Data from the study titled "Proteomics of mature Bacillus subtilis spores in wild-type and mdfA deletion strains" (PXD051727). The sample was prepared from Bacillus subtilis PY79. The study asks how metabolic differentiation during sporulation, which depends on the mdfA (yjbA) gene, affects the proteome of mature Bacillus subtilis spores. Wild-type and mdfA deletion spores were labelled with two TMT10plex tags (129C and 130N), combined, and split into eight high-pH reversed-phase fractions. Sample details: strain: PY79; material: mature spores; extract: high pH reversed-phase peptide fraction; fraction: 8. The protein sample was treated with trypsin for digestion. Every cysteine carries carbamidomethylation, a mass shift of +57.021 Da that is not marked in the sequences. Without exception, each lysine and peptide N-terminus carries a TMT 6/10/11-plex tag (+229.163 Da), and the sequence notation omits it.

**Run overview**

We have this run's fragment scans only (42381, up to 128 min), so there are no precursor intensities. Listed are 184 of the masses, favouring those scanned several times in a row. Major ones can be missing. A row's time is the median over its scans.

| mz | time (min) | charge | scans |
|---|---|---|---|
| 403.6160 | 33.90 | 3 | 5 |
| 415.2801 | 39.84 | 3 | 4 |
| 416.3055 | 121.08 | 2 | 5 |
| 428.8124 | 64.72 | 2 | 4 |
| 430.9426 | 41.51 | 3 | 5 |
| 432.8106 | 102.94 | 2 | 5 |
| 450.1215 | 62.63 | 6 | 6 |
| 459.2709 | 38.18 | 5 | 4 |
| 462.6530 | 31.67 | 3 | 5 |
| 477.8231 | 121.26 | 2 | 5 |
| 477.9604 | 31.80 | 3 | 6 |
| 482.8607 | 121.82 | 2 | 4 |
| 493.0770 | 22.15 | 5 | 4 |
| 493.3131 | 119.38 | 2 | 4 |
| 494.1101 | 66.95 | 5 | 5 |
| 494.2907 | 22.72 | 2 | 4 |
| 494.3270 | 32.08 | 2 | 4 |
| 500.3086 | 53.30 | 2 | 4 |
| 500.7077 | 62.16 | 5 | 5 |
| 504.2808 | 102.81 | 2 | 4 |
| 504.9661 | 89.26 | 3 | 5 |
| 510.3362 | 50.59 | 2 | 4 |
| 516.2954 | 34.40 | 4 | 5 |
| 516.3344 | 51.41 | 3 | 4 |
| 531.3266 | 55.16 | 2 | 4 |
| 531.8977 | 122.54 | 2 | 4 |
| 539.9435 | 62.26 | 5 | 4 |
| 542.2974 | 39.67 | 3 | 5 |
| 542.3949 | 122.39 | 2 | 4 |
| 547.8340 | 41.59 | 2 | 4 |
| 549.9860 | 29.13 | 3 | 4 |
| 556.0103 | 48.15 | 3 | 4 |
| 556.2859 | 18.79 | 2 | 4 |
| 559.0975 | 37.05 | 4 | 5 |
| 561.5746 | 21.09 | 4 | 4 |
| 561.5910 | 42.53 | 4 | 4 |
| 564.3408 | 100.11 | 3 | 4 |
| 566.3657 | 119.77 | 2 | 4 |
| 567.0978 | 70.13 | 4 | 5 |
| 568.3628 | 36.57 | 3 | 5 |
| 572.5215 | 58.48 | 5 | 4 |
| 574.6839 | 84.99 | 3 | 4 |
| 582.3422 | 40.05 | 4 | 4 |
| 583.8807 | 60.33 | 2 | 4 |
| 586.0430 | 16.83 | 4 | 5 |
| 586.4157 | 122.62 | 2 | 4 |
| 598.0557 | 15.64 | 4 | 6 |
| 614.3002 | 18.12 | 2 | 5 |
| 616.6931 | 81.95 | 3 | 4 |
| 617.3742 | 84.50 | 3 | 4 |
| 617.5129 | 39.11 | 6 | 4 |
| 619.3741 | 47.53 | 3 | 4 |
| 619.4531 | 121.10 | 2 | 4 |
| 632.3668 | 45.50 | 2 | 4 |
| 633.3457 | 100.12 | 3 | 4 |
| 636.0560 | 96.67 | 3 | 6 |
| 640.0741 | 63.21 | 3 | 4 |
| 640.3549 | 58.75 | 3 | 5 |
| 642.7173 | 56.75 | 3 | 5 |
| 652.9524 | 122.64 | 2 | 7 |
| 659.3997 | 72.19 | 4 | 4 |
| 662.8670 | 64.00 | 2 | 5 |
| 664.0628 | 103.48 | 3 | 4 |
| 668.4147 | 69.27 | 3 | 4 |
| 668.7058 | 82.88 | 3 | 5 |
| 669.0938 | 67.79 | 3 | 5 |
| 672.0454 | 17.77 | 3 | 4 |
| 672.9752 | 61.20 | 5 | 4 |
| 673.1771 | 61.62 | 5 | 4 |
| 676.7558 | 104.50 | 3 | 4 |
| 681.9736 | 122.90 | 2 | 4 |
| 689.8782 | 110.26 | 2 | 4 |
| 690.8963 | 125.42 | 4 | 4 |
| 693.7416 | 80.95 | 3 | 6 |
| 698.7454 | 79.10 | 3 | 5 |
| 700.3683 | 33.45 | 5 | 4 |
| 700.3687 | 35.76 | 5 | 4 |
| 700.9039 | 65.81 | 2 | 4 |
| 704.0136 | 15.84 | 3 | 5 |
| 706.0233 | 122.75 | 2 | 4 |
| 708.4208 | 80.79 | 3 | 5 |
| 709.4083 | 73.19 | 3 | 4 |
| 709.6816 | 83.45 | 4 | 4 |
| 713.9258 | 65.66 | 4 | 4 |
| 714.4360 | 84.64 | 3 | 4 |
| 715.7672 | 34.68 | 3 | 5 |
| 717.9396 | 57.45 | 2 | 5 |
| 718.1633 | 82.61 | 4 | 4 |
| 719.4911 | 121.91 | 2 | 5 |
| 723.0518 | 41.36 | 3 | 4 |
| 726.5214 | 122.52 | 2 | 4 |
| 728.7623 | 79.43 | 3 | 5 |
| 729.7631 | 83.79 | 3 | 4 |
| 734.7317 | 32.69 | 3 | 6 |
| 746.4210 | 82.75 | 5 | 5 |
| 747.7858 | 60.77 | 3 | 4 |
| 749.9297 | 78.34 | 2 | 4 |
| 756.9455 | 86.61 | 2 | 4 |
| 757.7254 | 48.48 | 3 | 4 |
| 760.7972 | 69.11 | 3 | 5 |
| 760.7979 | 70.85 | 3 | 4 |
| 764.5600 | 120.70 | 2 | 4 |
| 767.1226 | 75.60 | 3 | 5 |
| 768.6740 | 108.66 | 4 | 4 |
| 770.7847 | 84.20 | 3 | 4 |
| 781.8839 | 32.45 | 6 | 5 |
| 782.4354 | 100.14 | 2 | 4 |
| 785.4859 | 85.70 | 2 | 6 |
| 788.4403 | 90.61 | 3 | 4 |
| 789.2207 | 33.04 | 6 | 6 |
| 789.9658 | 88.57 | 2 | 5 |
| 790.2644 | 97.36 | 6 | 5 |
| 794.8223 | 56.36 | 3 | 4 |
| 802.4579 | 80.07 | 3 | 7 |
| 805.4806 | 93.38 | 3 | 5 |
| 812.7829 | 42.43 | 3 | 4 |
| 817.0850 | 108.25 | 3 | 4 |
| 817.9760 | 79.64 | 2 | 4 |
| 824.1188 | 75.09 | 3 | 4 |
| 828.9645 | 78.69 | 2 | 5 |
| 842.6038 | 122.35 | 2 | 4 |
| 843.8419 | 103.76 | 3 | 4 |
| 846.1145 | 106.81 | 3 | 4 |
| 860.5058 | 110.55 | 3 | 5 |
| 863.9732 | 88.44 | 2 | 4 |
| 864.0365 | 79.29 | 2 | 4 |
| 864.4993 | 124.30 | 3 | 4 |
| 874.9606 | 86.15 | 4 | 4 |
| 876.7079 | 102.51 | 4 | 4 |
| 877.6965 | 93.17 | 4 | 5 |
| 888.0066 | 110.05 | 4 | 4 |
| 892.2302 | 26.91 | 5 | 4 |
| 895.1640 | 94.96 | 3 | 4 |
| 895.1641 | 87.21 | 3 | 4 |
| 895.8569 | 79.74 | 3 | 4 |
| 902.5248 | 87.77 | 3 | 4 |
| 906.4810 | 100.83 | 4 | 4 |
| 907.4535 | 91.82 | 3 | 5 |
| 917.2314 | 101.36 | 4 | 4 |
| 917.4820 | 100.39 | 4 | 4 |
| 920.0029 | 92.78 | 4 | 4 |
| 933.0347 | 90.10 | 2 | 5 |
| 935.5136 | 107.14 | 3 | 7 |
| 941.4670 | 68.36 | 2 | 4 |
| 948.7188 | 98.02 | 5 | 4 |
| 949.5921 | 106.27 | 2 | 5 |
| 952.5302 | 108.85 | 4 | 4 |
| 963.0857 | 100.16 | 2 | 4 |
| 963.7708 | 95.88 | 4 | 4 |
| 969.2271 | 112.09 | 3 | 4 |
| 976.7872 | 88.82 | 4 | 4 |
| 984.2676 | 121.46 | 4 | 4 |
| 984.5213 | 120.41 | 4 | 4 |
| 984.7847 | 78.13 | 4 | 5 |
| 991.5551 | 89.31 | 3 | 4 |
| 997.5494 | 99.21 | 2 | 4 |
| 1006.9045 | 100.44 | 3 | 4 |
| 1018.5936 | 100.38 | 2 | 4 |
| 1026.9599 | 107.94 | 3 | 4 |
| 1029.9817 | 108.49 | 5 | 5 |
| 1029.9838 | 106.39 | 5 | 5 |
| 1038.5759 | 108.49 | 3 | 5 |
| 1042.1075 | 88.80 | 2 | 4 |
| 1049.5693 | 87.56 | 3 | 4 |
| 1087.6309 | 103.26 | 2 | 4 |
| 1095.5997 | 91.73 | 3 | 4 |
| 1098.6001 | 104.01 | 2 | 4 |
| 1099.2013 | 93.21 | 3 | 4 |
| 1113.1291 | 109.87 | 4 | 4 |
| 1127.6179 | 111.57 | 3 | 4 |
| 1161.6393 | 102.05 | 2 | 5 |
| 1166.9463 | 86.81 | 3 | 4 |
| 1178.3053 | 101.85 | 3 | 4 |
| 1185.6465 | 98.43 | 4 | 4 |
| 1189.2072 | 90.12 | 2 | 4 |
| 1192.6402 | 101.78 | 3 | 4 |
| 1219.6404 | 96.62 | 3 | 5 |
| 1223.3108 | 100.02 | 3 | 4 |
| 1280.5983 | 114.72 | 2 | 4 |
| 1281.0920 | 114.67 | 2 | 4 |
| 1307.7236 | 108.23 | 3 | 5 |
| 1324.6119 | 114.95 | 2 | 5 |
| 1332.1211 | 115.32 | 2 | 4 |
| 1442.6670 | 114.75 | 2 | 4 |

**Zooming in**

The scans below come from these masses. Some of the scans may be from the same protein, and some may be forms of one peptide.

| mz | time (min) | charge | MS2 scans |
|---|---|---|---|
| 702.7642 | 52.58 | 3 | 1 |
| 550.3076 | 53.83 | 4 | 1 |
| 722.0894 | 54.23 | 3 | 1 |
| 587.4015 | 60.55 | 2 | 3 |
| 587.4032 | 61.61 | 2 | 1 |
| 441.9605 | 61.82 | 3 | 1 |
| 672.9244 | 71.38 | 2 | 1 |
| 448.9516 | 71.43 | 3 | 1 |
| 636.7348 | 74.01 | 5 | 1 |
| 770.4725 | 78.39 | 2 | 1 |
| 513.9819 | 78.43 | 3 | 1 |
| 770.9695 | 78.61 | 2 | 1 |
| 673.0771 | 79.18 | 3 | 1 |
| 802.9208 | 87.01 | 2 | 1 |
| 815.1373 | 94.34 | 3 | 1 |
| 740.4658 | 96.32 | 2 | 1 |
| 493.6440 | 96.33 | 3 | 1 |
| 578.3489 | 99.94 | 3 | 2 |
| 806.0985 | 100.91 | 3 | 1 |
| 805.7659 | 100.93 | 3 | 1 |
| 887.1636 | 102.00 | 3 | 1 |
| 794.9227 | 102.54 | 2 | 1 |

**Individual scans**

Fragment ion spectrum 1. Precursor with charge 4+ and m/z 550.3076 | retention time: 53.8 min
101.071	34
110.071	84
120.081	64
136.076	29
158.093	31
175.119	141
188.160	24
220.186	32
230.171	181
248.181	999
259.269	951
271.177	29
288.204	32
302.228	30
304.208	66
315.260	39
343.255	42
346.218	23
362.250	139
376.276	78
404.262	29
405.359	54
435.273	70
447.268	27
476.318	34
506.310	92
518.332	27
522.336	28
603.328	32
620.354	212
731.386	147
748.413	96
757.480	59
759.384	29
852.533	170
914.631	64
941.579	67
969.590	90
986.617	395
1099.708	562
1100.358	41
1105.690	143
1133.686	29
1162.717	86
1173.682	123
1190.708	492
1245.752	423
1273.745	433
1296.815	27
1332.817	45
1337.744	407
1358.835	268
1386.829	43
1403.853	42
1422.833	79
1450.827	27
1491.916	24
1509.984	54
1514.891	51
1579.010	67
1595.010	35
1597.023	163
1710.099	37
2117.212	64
Proposed peptides: {"RKQDFGM[Oxidation]IQNAFIR": "good, 90%"}
Protein: Stress response protein SCP2 (yceC, P81100)
Identified fragments:
- imm Q, 101.07
- imm F, 120.08
- y1-NH3, 158.09
- y1, 175.12
- whole tag, 230.17
- y2-NH3, 271.18
- y2, 288.20
- y3, 435.27
- y4, 506.31
- y5-NH3, 603.33
- y5, 620.35
- y6-NH3, 731.39
- y6, 748.41
- b4-NH3, 969.59
- b4, 986.62
- a5, 1105.69
- b5, 1133.69
- a6, 1162.72
- b6-NH3, 1173.68
- b6, 1190.71
- b7-CH4SO, 1273.75
- b7, 1337.74
- b8-CH4SO, 1386.83
- a8, 1422.83
- b8, 1450.83
- b9-CH4SO, 1514.89

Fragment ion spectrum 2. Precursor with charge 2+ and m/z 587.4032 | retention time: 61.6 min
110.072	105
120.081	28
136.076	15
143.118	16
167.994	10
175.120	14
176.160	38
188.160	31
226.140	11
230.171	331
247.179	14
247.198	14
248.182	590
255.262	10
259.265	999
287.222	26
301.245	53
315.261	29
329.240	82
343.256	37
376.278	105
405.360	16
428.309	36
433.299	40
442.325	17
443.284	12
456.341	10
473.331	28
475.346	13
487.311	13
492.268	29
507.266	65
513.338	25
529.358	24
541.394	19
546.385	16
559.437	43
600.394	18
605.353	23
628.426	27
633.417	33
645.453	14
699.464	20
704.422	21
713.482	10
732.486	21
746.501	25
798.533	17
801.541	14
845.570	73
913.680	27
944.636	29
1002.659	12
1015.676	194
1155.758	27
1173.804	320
Proposed peptides: {"VVLSIGK": "good, 90%"}
Protein: Uncharacterized UDP-glucosyltransferase YojK (yojK, O31853)
Identified fragments:
- whole tag, 230.17
- a1, 301.25
- b1, 329.24
- y1, 376.28
- b2, 428.31
- y2, 433.30
- y3-NH3, 529.36
- b3, 541.39
- y3, 546.39
- b4, 628.43
- y4, 633.42
- y5, 746.50
- b6, 798.53
- y6, 845.57
- prec, 1173.80

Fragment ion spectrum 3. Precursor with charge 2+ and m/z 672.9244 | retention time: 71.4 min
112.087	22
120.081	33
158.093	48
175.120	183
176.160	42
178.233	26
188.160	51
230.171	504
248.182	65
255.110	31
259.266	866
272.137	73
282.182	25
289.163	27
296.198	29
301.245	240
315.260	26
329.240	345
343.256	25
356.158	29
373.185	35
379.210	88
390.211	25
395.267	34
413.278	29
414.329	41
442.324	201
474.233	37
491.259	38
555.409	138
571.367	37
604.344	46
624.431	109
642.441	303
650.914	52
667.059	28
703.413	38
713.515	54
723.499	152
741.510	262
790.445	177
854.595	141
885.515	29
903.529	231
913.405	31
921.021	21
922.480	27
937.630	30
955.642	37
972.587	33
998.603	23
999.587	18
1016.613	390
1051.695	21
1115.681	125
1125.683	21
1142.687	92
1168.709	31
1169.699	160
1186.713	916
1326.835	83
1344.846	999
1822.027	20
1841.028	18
Proposed peptides: {"VILSVITTNR": "firm, 99%"}
Protein: Uncharacterized protein YpzH (ypzH, C0H445)
Identified fragments:
- imm R-NH3, 112.09
- y1-NH3, 158.09
- y1, 175.12
- whole tag, 230.17
- y2-NH3, 272.14
- y2, 289.16
- a1, 301.25
- b1, 329.24
- y3-NH3, 373.19
- y3, 390.21
- int ILSV, 413.28
- a2, 414.33
- b2, 442.32
- y4-NH3, 474.23
- y4, 491.26
- b3, 555.41
- y5, 604.34
- b4-H2O, 624.43
- b4, 642.44
- y6, 703.41
- a5, 713.52
- b5-H2O, 723.50
- b5, 741.51
- y7, 790.45
- b6, 854.60
- y8-H2O, 885.52
- y8, 903.53
- b7-H2O, 937.63
- b7, 955.64
- y9-H2O, 998.60
- y9-NH3, 999.59
- y9, 1016.61
- prec, 1344.85

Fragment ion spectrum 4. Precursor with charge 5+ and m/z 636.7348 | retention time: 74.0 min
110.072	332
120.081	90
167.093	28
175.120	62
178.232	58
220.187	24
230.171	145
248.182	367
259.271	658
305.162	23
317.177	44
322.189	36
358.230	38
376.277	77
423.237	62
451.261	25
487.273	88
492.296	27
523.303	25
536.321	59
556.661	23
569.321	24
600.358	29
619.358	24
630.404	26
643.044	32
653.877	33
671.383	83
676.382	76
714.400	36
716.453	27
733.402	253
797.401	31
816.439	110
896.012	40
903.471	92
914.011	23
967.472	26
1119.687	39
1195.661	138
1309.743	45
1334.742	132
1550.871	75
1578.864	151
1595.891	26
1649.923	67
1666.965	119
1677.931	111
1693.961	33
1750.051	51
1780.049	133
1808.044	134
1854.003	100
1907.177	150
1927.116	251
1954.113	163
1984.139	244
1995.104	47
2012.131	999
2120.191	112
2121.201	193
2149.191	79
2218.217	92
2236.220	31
Proposed peptides: {"QELNLRPDRPFVLFGHSM[Oxidation]GGM[Oxidation]ITFR": "firm, 99%"}
Protein: Surfactin synthase thioesterase subunit (srfAD, Q08788)
Identified fragments:
- imm H, 110.07
- imm F, 120.08
- y1, 175.12
- whole tag, 230.17
- y2-NH3, 305.16
- y2, 322.19
- b1, 358.23
- y3, 423.24
- b9+++, 451.26
- b2, 487.27
- b6++, 492.30
- y4, 536.32
- b3, 600.36
- y5-CH4SO, 619.36
- b15+++, 671.38
- b9++, 676.38
- b4, 714.40
- y7-CH4SO, 733.40
- y7, 797.40
- b13-NH3++, 896.01
- y9-CH4SO, 967.47
- b8, 1195.66
- b9-NH3, 1334.74
- b11-NH3, 1578.86
- b11, 1595.89
- b12-NH3, 1677.93
- a13, 1780.05
- b13, 1808.04
- a15, 1984.14
- b15-NH3, 1995.10
- b15, 2012.13
- a16, 2121.20
- b16, 2149.19
- b17-H2O, 2218.22
- b17, 2236.22

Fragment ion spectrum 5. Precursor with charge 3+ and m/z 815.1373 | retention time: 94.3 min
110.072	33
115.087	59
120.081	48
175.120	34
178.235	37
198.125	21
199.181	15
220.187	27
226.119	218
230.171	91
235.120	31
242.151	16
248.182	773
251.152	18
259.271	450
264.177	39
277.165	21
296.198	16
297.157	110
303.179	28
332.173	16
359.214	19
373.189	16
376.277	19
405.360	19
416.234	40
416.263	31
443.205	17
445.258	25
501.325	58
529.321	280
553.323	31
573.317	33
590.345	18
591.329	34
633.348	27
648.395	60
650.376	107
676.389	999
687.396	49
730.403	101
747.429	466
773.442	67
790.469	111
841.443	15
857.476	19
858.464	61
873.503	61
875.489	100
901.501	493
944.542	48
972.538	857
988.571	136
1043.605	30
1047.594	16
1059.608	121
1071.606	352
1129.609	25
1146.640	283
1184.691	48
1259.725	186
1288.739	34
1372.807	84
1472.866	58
Proposed peptides: {"EGIFPQAVIISAIQPPHIQR": "firm, 99%"}
Protein: Surfactin synthase thioesterase subunit (srfAD, Q08788)
Identified fragments:
- imm H, 110.07
- imm F, 120.08
- y1, 175.12
- int PQ-CO, 198.13
- int PQ, 226.12
- whole tag, 230.17
- int PH, 235.12
- int IQ, 242.15
- int HI, 251.15
- y4++, 277.17
- int PQA, 297.16
- y2, 303.18
- int PPH, 332.17
- b1, 359.21
- int FPQ, 373.19
- b2, 416.23
- y3, 416.26
- int PPHI, 445.26
- a3, 501.33
- b3, 529.32
- y4, 553.32
- int PPHIQ, 573.32
- y5-NH3, 633.35
- a4, 648.40
- y5, 650.38
- b4, 676.39
- y6-NH3, 730.40
- y6, 747.43
- b5, 773.44
- y7-NH3, 858.46
- a6, 873.50
- y7, 875.49
- b6, 901.50
- a7, 944.54
- b7, 972.54
- y8, 988.57
- a8, 1043.61
- y9, 1059.61
- b8, 1071.61
- y10-NH3, 1129.61
- y10, 1146.64
- b9, 1184.69
- y11, 1259.73
- y12, 1372.81

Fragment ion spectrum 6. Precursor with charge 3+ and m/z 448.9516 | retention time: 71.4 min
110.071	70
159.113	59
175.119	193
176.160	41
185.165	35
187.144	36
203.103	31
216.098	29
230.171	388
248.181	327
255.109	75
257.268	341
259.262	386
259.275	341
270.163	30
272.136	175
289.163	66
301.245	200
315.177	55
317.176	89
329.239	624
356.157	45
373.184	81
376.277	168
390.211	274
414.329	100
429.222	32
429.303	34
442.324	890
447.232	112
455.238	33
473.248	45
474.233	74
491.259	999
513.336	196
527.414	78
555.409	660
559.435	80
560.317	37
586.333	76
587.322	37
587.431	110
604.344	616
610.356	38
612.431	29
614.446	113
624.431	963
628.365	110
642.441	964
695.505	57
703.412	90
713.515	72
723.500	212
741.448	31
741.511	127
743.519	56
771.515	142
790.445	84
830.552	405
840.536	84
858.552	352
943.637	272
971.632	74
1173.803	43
The same neutral mass as scan 3, at another charge and at about the same time. Shared peaks include scan 3's b5, y1, y2, y3, y4, y5, y6 and y7.
Proposed peptides: {"VILSVITTNR": "firm, 99%"}
Protein: Uncharacterized protein YpzH (ypzH, C0H445)
Identified fragments:
- y1, 175.12
- int TT, 203.10
- int TN, 216.10
- whole tag, 230.17
- y2-NH3, 272.14
- y2, 289.16
- a1, 301.25
- b1, 329.24
- y3-NH3, 373.18
- y3, 390.21
- a2, 414.33
- b2, 442.32
- y4-H2O, 473.25
- y4-NH3, 474.23
- y4, 491.26
- a3, 527.41
- b3, 555.41
- y5-H2O, 586.33
- y5-NH3, 587.32
- y5, 604.34
- a4, 614.45
- b4-H2O, 624.43
- b4, 642.44
- y6, 703.41
- a5, 713.52
- b5-H2O, 723.50
- b5, 741.51
- y7, 790.45

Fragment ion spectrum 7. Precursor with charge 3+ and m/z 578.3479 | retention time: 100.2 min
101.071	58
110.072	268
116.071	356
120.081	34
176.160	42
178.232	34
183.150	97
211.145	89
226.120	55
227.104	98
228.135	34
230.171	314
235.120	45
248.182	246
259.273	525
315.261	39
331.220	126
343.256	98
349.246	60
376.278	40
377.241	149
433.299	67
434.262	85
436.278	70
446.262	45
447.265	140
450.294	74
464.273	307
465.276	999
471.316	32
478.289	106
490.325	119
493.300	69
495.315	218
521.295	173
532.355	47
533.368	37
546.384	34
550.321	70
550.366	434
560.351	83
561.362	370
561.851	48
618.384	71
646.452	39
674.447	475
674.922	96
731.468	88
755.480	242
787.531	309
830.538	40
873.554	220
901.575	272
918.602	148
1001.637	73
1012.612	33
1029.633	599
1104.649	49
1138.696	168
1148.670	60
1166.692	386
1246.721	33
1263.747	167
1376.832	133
Proposed peptides: {"IFAILNQHPIIQP": "firm, 99%"}
Protein: Surfactin synthase thioesterase subunit (srfAD, Q08788)
Identified fragments:
- imm Q, 101.07
- imm H, 110.07
- y1, 116.07
- imm F, 120.08
- y2-H2O, 226.12
- y2-NH3, 227.10
- whole tag, 230.17
- a1, 315.26
- b1, 343.26
- b2, 490.33
- a3, 533.37
- y5-NH3, 550.32
- b3, 561.36
- a4, 646.45
- b4, 674.45
- b5, 787.53
- b6, 901.58
- a7, 1001.64
- b7-NH3, 1012.61
- b7, 1029.63
- a8, 1138.70
- b8, 1166.69
- b9-NH3, 1246.72
- b9, 1263.75
- b10, 1376.83
Probable co-eluting peptide: IQFIVLNELGK [z=3] - y1 376.28, y2 433.30, b2 471.32, y3 546.38, b3 618.38, b4 731.47, b5 830.54

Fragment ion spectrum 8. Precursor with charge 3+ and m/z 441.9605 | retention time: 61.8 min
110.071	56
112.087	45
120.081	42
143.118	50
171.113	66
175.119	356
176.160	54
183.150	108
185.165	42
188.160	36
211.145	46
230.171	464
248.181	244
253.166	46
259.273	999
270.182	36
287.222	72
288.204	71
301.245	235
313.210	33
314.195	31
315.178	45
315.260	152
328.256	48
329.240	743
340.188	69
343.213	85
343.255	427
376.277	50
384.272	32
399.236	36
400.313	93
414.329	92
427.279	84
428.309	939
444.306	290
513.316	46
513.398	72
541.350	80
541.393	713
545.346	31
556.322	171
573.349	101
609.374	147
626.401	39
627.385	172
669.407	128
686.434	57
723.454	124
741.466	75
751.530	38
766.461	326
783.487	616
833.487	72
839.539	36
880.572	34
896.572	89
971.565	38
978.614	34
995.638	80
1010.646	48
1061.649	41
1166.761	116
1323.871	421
Proposed peptides: {"VVIPIELRR": "firm, 99%"}
Protein: Transition state regulatory protein AbrB (abrB, P08874)
Identified fragments:
- imm R-NH3, 112.09
- y1, 175.12
- int IP-CO, 183.15
- int IP, 211.15
- whole tag, 230.17
- a1, 301.25
- y2-H2O, 313.21
- y2-NH3, 314.20
- b1, 329.24
- int PIE, 340.19
- int ELR, 399.24
- a2, 400.31
- y3-NH3, 427.28
- b2, 428.31
- y3, 444.31
- a3, 513.40
- b3, 541.39
- y4-NH3, 556.32
- y4, 573.35
- int PIELR, 609.37
- y5-NH3, 669.41
- y5, 686.43
- b5, 751.53
- y6-NH3, 766.46
- y6, 783.49
- b6, 880.57
- y7, 896.57
- y8-NH3, 978.61
- y8, 995.64
- prec, 1323.87

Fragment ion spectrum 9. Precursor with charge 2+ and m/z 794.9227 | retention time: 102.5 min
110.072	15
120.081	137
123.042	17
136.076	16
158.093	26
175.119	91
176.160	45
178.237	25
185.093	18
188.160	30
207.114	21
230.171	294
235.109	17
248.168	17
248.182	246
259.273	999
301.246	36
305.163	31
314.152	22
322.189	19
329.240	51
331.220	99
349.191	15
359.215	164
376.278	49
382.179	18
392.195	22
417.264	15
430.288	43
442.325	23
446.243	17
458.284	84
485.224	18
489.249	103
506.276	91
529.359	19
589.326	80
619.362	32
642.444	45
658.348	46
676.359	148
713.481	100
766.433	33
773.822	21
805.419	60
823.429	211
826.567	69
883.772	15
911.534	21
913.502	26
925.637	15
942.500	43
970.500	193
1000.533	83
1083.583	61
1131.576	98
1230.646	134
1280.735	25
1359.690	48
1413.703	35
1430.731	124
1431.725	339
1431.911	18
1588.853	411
Proposed peptides: {"EVMSFFLPSFR": "firm, 99%"}
Protein: Surfactin synthase thioesterase subunit (srfAD, Q08788)
Identified fragments:
- imm F, 120.08
- y1-NH3, 158.09
- y1, 175.12
- whole tag, 230.17
- y2-NH3, 305.16
- y2, 322.19
- a1, 331.22
- b1, 359.22
- int SFF, 382.18
- y3-NH3, 392.20
- a2, 430.29
- b2, 458.28
- y4-NH3, 489.25
- y4, 506.28
- b3, 589.33
- y5, 619.36
- b4-H2O, 658.35
- b4, 676.36
- y6, 766.43
- b5-H2O, 805.42
- b5, 823.43
- y7, 913.50
- a6, 942.50
- b6, 970.50
- y8, 1000.53
- b7, 1083.58
- y9, 1131.58
- y10, 1230.65
- prec, 1588.85

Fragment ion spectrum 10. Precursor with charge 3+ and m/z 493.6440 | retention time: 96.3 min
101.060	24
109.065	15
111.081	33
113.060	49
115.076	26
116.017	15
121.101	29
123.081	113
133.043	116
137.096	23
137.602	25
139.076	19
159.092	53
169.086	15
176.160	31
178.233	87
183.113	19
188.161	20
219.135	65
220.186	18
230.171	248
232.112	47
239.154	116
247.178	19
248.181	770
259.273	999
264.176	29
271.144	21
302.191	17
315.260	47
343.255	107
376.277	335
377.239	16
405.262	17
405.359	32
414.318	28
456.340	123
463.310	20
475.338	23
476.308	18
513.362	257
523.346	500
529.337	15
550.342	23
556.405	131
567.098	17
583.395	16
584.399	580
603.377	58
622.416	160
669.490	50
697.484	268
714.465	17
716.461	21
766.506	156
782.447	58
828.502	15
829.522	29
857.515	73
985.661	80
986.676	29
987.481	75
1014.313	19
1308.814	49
Proposed peptides: {"LLGALCVFK": "firm, 99%"}
Protein: Putative sigma L-dependent transcriptional regulator YqiR (yqiR, P54529)
Identified fragments:
- imm C(cam), 133.04
- whole tag, 230.17
- a1, 315.26
- b1, 343.26
- y1, 376.28
- b2, 456.34
- b3, 513.36
- y2, 523.35
- a4, 556.41
- b4, 584.40
- y3, 622.42
- a5, 669.49
- b5, 697.48
- y4, 782.45
- a6, 829.52
- b6, 857.52

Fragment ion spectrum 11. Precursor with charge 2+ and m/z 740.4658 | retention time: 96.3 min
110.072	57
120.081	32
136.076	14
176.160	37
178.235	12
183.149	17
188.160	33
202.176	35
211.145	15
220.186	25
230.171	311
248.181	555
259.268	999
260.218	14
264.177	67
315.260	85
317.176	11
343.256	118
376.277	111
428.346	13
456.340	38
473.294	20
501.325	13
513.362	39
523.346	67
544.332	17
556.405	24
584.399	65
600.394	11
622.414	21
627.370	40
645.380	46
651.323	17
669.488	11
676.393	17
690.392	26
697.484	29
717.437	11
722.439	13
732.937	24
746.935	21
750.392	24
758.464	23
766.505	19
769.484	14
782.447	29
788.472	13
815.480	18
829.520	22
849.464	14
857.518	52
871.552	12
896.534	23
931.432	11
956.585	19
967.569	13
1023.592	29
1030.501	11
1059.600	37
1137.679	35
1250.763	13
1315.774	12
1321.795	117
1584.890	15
Proposed peptides: {"LLGALCVFK via the M+1 peak": "firm, 99%"}
Protein: Putative sigma L-dependent transcriptional regulator YqiR (yqiR, P54529)
Identified fragments:
- imm F, 120.08
- whole tag, 230.17
- a1, 315.26
- b1, 343.26
- y1, 376.28
- a2, 428.35
- b2, 456.34
- b3, 513.36
- y2, 523.35
- a4, 556.41
- b4, 584.40
- y3, 622.41
- a5, 669.49
- b5, 697.48
- y4, 782.45
- a6, 829.52
- b6, 857.52
- b7, 956.59
- y7, 1023.59

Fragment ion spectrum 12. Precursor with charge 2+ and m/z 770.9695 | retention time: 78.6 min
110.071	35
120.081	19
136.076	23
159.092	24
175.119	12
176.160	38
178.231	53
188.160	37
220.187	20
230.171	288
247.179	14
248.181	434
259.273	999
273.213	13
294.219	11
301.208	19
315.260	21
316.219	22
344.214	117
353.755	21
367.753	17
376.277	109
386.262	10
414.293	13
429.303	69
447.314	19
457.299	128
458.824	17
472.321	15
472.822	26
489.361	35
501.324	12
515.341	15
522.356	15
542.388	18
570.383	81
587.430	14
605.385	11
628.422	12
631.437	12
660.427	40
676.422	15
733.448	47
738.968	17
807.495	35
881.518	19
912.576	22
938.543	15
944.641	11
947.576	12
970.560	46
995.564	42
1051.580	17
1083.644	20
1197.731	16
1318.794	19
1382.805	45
Proposed peptides: {"NLIYFGNLK via the M+1 peak": "firm, 99%"}
Protein: Stress response protein SCP2 (yceC, P81100)
Identified fragments:
- imm F, 120.08
- imm Y, 136.08
- whole tag, 230.17
- a1, 316.22
- b1, 344.21
- y1, 376.28
- a2, 429.30
- b2, 457.30
- y2, 489.36
- a3, 542.39
- b3, 570.38
- y4, 660.43
- b4, 733.45
- y5, 807.50
- y6, 970.56
- b7, 1051.58
- y7, 1083.64

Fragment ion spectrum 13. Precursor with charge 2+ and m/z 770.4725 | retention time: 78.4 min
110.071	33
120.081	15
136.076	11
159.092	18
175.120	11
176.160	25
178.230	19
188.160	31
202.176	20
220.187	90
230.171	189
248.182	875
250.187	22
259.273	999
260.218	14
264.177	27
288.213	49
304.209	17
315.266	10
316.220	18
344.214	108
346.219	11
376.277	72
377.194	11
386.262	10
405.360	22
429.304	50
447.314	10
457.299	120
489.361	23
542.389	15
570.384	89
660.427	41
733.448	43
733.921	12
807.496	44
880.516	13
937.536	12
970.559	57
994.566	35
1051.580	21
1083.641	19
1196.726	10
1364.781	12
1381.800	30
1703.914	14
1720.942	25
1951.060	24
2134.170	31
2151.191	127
Proposed peptides: {"NLIYFGNLK": "good, 90%"}
Protein: Stress response protein SCP2 (yceC, P81100)
Identified fragments:
- imm F, 120.08
- imm Y, 136.08
- whole tag, 230.17
- a1, 316.22
- b1, 344.21
- y1, 376.28
- a2, 429.30
- b2, 457.30
- y2, 489.36
- a3, 542.39
- b3, 570.38
- y4, 660.43
- b4, 733.45
- y5, 807.50
- b5, 880.52
- b6, 937.54
- y6, 970.56
- b7, 1051.58
- y7, 1083.64
- y8, 1196.73

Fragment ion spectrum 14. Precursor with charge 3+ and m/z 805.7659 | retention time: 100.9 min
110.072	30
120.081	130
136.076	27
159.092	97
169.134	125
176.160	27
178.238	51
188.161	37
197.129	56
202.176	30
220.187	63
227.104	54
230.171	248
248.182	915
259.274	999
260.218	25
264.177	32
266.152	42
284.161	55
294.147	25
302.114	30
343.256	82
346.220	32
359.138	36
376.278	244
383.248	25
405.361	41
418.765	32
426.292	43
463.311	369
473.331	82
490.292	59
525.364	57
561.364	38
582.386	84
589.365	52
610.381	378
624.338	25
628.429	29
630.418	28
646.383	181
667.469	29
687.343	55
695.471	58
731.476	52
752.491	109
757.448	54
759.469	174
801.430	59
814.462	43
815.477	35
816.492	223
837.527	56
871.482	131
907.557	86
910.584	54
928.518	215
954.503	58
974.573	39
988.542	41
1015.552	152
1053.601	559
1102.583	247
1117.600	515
Proposed peptides: {"LM[Oxidation]VGLGWDPVSSGGGFFSK": "firm, 99%"}
Protein: Stress response protein SCP2 (yceC, P81100)
Identified fragments:
- imm F, 120.08
- imm W, 159.09
- int PV-CO, 169.13
- int PV, 197.13
- whole tag, 230.17
- int PVS-H2O, 266.15
- int PVS, 284.16
- int WD, 302.11
- b1, 343.26
- int GWD, 359.14
- y1, 376.28
- b2-CH4SO, 426.29
- y2, 463.31
- b2, 490.29
- b3-CH4SO, 525.36
- a3, 561.36
- b4-CH4SO, 582.39
- b3, 589.37
- y3, 610.38
- b4, 646.38
- b5-CH4SO, 695.47
- a5, 731.48
- b6-CH4SO, 752.49
- y4, 757.45
- b5, 759.47
- y5, 814.46
- b6, 816.49
- y7, 928.52
- y17-H2O++, 954.50
- y8, 1015.55
- b8-CH4SO, 1053.60
- y9, 1102.58
- b8, 1117.60

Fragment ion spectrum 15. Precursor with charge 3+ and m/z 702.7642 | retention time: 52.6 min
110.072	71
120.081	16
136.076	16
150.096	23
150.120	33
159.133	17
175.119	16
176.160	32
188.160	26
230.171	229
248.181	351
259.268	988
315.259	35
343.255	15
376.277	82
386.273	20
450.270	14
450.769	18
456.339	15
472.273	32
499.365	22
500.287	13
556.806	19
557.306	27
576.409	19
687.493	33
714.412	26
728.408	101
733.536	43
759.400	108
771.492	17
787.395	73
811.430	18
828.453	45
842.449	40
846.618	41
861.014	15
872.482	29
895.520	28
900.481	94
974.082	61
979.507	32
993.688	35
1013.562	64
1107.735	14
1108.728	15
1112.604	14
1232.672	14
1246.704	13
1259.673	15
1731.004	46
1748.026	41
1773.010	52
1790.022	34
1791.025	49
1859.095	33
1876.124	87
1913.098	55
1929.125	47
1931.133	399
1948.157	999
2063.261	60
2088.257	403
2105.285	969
Proposed peptides: {"RQAENVANFLKK via the M+1 peak": "good, 90%"}
Protein: Single-stranded DNA-binding protein A (ssbA, P37455)
Identified fragments:
- imm F, 120.08
- whole tag, 230.17
- y1, 376.28
- b1, 386.27
- b8++, 556.81
- b8++ M+1, 557.31
- b4, 714.41
- y2, 733.54
- b5-NH3, 811.43
- b5, 828.45
- y3, 846.62
- y4, 993.69
- y5, 1107.74
- b8, 1112.60
- b9, 1259.67
- prec, 2105.29

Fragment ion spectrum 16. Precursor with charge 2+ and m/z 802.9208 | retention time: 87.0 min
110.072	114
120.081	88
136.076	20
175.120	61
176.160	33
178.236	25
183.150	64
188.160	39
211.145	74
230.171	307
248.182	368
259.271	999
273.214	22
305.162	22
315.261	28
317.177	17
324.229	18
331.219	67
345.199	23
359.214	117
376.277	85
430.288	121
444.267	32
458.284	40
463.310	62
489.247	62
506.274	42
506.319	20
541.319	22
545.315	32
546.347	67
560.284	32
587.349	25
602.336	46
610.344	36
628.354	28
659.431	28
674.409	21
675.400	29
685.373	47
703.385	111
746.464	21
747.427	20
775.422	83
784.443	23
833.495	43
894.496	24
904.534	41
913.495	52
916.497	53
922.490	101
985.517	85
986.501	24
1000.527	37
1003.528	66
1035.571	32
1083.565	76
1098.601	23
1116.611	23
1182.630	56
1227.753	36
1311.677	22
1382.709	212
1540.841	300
Against scan 9, the neutral mass is about 16.00 Da heavier. The peaks in common include scan 9's b1, b2, y1, y4, y7 and y8.
Proposed peptides: {"EVM[Oxidation]SFFLPSFR": "firm, 99%"}
Protein: Surfactin synthase thioesterase subunit (srfAD, Q08788)
Identified fragments:
- imm F, 120.08
- y1, 175.12
- whole tag, 230.17
- y2-NH3, 305.16
- a1, 331.22
- b1, 359.21
- a2, 430.29
- b2, 458.28
- y4-NH3, 489.25
- y4, 506.27
- b3-CH4SO, 541.32
- y5-NH3, 602.34
- b4-CH4SO, 628.35
- b5-CH4SO, 775.42
- y7, 913.50
- b6-CH4SO, 922.49
- y8, 1000.53
- b7-CH4SO, 1035.57
- y9-CH4SO, 1083.57
- y10-CH4SO, 1182.63
Probable co-eluting peptide: DVTGTVNSIPLIASSIM[Oxidation]SK [z=3] - y1 376.28, b2 444.27, y2 463.31, b3 545.32, y3 610.34, b5 703.39, b7 916.50, b8 1003.53, b9 1116.61

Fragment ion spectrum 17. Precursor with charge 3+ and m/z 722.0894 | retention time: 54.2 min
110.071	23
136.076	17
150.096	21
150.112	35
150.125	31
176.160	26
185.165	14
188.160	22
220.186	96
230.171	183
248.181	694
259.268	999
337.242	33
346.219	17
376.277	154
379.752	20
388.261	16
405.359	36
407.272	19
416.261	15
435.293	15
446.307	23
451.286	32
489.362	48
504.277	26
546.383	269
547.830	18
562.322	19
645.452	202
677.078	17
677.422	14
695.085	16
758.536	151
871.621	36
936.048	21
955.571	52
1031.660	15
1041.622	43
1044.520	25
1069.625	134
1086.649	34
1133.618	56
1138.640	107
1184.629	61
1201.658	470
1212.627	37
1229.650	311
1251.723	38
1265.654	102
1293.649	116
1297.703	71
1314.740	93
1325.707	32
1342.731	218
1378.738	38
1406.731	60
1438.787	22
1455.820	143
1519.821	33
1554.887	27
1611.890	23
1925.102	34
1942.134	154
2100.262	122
Proposed peptides: {"NKGM[Oxidation]NNCILVGIK": "firm, 99%"}
Protein: Bifunctional protein PyrR (pyrR, P39765)
Identified fragments:
- whole tag, 230.17
- y1, 376.28
- b3++, 379.75
- y2, 489.36
- y3, 546.38
- y4, 645.45
- y5, 758.54
- y6, 871.62
- b5-CH4SO, 955.57
- y7, 1031.66
- b6-CH4SO, 1069.63
- b6, 1133.62
- b7-CH4SO, 1229.65
- a7, 1265.65
- b7, 1293.65
- b8-CH4SO, 1342.73
- a8, 1378.74
- b8, 1406.73
- b9-CH4SO, 1455.82
- b9, 1519.82
- b10-CH4SO, 1554.89

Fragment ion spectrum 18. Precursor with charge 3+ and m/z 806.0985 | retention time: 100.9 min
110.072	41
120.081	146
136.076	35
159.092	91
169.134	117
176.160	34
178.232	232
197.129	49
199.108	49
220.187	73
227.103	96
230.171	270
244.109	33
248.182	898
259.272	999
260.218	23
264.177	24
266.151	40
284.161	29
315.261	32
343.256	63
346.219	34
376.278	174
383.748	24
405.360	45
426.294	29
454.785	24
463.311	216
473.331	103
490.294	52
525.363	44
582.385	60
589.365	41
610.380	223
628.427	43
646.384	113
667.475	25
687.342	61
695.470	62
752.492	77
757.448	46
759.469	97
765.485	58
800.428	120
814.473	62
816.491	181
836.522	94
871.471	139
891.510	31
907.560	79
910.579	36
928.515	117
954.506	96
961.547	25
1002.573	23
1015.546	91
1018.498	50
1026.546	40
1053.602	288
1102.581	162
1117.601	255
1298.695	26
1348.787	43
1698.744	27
Proposed peptides: {"LM[Oxidation]VGLGWDPVSSGGGFFSK via the M+1 peak": "firm, 99%"}
Protein: Stress response protein SCP2 (yceC, P81100)
Identified fragments:
- imm F, 120.08
- imm W, 159.09
- whole tag, 230.17
- int PVS-H2O, 266.15
- int PVS, 284.16
- a1, 315.26
- b1, 343.26
- y1, 376.28
- b2-CH4SO, 426.29
- y2, 463.31
- b2, 490.29
- b3-CH4SO, 525.36
- b4-CH4SO, 582.39
- b3, 589.37
- y3, 610.38
- b4, 646.38
- b5-CH4SO, 695.47
- b6-CH4SO, 752.49
- y4, 757.45
- b5, 759.47
- y5, 814.47
- b6, 816.49
- y7, 928.52
- y17-H2O++, 954.51
- b7, 1002.57
- y8, 1015.55
- b8-CH4SO, 1053.60
- y9, 1102.58
- b8, 1117.60
- y11, 1298.70

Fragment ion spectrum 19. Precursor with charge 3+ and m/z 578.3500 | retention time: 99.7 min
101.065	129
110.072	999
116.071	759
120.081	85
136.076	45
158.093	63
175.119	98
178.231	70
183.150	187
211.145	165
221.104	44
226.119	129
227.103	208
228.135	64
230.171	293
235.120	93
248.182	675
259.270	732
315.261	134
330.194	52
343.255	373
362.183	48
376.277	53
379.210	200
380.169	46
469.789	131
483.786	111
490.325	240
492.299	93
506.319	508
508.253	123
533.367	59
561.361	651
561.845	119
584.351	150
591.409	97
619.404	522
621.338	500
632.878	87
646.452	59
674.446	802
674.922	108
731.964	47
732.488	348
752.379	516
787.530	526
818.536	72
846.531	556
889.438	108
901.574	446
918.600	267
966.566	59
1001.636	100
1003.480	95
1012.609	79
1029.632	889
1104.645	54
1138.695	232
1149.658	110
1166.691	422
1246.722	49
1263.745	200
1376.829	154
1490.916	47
Same precursor as scan 7. Shared peaks include scan 7's b4, b5, b6, b7, b8, b9, b10 and y1.
Proposed peptides: {"IFAILNQHPIIQP": "firm, 99%"}
Protein: Surfactin synthase thioesterase subunit (srfAD, Q08788)
Identified fragments:
- imm H, 110.07
- y1, 116.07
- imm F, 120.08
- int PI-CO, 183.15
- int PI, 211.15
- y2-H2O, 226.12
- y2-NH3, 227.10
- int LN, 228.14
- whole tag, 230.17
- int HP, 235.12
- a1, 315.26
- b1, 343.26
- int NQH, 380.17
- b2, 490.33
- a3, 533.37
- b3, 561.36
- a4, 646.45
- b4, 674.45
- b5, 787.53
- b6, 901.57
- a7, 1001.64
- b7-NH3, 1012.61
- b7, 1029.63
- a8, 1138.70
- b8-NH3, 1149.66
- b8, 1166.69
- b9-NH3, 1246.72
- b9, 1263.75
- b10, 1376.83
Probable co-eluting peptide: LYILNHMLEGFR [z=3] - y1 175.12, y3 379.21, b2 506.32, y4 508.25, b3 619.40, y5 621.34, b4 732.49, y6 752.38, b5 846.53, y7 889.44, y8 1003.48

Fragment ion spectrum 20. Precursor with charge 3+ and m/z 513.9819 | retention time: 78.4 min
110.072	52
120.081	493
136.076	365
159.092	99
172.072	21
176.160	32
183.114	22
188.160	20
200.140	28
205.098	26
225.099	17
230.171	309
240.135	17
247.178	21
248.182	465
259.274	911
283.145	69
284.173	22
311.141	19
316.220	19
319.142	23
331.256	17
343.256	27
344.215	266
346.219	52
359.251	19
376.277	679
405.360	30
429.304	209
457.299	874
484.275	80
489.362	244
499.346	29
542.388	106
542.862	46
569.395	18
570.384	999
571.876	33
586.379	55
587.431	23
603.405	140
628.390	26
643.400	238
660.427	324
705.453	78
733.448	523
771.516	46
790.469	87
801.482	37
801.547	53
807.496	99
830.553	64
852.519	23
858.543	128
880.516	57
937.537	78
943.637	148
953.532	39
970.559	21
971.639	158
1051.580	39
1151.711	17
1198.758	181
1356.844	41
The same neutral mass as scan 13, at another charge and at about the same time. Recurring here: that scan's b5, b6, b7, y1, y2, y4, y5 and y6.
Proposed peptides: {"NLIYFGNLK": "firm, 99%"}
Protein: Stress response protein SCP2 (yceC, P81100)
Identified fragments:
- imm F, 120.08
- imm Y, 136.08
- int GN, 172.07
- int FG, 205.10
- whole tag, 230.17
- int YF-CO, 283.15
- int YF, 311.14
- a1, 316.22
- int FGN, 319.14
- b1, 344.22
- y1-NH3, 359.25
- y1, 376.28
- a2, 429.30
- b2, 457.30
- y2, 489.36
- a3, 542.39
- b3, 570.38
- y3-NH3, 586.38
- y3, 603.41
- y4-NH3, 643.40
- y4, 660.43
- a4, 705.45
- b4, 733.45
- y5-NH3, 790.47
- y5, 807.50
- a5, 852.52
- b5, 880.52
- b6, 937.54
- y6-NH3, 953.53
- y6, 970.56
- b7, 1051.58

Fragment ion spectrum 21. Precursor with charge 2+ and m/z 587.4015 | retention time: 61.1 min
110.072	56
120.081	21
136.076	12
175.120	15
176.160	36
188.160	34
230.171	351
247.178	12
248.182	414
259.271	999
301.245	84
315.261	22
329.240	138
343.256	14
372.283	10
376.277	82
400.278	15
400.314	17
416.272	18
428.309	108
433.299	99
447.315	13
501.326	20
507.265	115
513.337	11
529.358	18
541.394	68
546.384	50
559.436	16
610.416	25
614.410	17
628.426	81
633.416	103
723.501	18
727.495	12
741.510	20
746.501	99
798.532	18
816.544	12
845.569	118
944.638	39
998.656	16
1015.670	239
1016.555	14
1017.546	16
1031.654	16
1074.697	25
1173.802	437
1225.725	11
Same precursor as scan 2. Recurring here: that scan's b4, b6, y1, y2, y3, y4, y5 and y6.
Proposed peptides: {"VVLSIGK": "good, 95%"}
Protein: Uncharacterized UDP-glucosyltransferase YojK (yojK, O31853)
Identified fragments:
- whole tag, 230.17
- a1, 301.25
- b1, 329.24
- y1, 376.28
- a2, 400.31
- y2-NH3, 416.27
- b2, 428.31
- y2, 433.30
- y3-NH3, 529.36
- b3, 541.39
- y3, 546.38
- b4-H2O, 610.42
- b4, 628.43
- y4, 633.42
- b5-H2O, 723.50
- b5, 741.51
- y5, 746.50
- b6, 798.53
- y6, 845.57
- prec, 1173.80

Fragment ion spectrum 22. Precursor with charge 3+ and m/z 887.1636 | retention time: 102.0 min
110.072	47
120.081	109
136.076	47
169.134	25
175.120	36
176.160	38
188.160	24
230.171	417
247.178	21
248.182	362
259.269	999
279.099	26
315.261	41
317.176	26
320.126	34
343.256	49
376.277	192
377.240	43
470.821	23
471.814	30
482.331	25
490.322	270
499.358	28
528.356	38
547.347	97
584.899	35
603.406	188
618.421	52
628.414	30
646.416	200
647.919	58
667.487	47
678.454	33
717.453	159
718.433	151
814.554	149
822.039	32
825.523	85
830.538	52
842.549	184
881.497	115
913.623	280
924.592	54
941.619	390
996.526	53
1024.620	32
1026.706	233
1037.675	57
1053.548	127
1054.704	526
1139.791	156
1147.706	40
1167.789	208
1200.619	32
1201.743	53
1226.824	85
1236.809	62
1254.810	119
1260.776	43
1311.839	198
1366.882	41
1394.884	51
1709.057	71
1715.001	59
Proposed peptides: {"IRPVFVLLSGM[Oxidation]FGDYDINK via the M+1 peak": "firm, 99%"}
Protein: Heptaprenyl diphosphate synthase component 2 (hepT, P31114)
Identified fragments:
- imm F, 120.08
- imm Y, 136.08
- whole tag, 230.17
- int DY, 279.10
- a1, 315.26
- int FGD, 320.13
- b1, 343.26
- y1, 376.28
- b2-NH3, 482.33
- y2, 490.32
- b2, 499.36
- y3, 603.41
- b4-NH3, 678.45
- y4, 718.43
- a5, 814.55
- b5-NH3, 825.52
- b5, 842.55
- y5, 881.50
- a6, 913.62
- b6-NH3, 924.59
- b6, 941.62
- y6, 996.53
- a7, 1026.71
- b7-NH3, 1037.68
- y7, 1053.55
- b7, 1054.70
- a8, 1139.79
- b8, 1167.79
- y8, 1200.62
- a9, 1226.82
- b9-H2O, 1236.81
- b9, 1254.81
- b10, 1311.84
- b11-CH4SO, 1394.88

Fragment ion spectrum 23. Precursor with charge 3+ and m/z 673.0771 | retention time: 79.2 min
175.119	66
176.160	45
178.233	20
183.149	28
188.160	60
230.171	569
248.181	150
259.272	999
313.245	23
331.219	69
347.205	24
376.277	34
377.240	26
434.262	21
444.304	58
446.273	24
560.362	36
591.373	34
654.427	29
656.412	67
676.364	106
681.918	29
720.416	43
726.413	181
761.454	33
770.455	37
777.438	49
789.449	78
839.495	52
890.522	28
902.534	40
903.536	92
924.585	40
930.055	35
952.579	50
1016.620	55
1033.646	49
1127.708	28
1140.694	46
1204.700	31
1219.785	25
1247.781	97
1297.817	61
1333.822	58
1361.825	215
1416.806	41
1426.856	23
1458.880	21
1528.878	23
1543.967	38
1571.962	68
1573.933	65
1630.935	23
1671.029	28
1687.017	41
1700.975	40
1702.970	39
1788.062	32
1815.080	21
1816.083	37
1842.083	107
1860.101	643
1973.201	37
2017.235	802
Proposed peptides: {"TIFEGLKNPLVATR": "firm, 99%"}
Protein: Aminodeoxychorismate/anthranilate synthase component 2 (pabA, P28819)
Identified fragments:
- y1, 175.12
- whole tag, 230.17
- b1, 331.22
- y3, 347.21
- b2, 444.30
- y4, 446.27
- b3, 591.37
- y6, 656.41
- b4, 720.42
- y7, 770.46
- b5, 777.44
- b6, 890.52
- y8, 1127.71
- a7, 1219.79
- b7, 1247.78
- y10, 1297.82
- a8, 1333.82
- b8, 1361.83
- y11, 1426.86
- b9, 1458.88
- a10, 1543.97
- b10, 1571.96
- y12, 1573.93
- b11, 1671.03
- y13, 1687.02
- prec, 2017.24

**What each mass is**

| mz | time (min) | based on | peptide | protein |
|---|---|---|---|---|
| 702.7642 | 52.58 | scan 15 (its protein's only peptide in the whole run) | RQAENVANFLKK via the M+1 peak | ssbA (rests on one peptide) |
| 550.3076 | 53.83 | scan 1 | RKQDFGM[Oxidation]IQNAFIR | yceC |
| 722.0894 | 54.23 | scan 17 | NKGM[Oxidation]NNCILVGIK | pyrR |
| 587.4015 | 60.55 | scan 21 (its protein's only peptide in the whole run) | VVLSIGK | yojK (rests on one peptide) |
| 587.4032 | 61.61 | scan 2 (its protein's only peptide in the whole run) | VVLSIGK | yojK (rests on one peptide) |
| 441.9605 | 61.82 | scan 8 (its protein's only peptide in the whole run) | VVIPIELRR | abrB (rests on one peptide) |
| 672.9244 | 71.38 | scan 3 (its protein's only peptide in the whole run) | VILSVITTNR | ypzH (rests on one peptide) |
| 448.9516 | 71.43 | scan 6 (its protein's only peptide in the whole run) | VILSVITTNR | ypzH (rests on one peptide) |
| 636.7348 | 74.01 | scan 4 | QELNLRPDRPFVLFGHSM[Oxidation]GGM[Oxidation]ITFR | srfAD |
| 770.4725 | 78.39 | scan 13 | NLIYFGNLK | yceC |
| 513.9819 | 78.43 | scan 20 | NLIYFGNLK | yceC |
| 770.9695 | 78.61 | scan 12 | NLIYFGNLK via the M+1 peak | yceC |
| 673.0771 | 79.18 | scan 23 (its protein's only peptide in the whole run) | TIFEGLKNPLVATR | pabA (rests on one peptide) |
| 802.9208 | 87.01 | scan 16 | EVM[Oxidation]SFFLPSFR | srfAD |
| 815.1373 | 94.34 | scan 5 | EGIFPQAVIISAIQPPHIQR | srfAD |
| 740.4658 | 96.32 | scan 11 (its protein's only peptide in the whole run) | LLGALCVFK via the M+1 peak | yqiR (rests on one peptide) |
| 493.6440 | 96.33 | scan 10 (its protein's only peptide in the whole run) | LLGALCVFK | yqiR (rests on one peptide) |
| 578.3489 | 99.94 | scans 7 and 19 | IFAILNQHPIIQP | srfAD |
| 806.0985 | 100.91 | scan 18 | LM[Oxidation]VGLGWDPVSSGGGFFSK via the M+1 peak | yceC |
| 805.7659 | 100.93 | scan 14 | LM[Oxidation]VGLGWDPVSSGGGFFSK | yceC |
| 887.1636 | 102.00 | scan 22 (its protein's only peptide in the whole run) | IRPVFVLLSGM[Oxidation]FGDYDINK via the M+1 peak | hepT (rests on one peptide) |
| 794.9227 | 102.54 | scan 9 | EVMSFFLPSFR | srfAD |

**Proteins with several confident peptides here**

- Scans 1, 12, 13, 14, 18 and 20: 3 peptides of Stress response protein SCP2 (yceC, P81100). These scans cover residues 23-41, 69-77 and 127-140 of its 199 residues.
- Scans 4, 5, 7, 9, 16 and 19: 4 peptides of Surfactin synthase thioesterase subunit (srfAD, Q08788). These scans cover residues 70-94, 102-121, 151-161 and 230-242 of its 242 residues.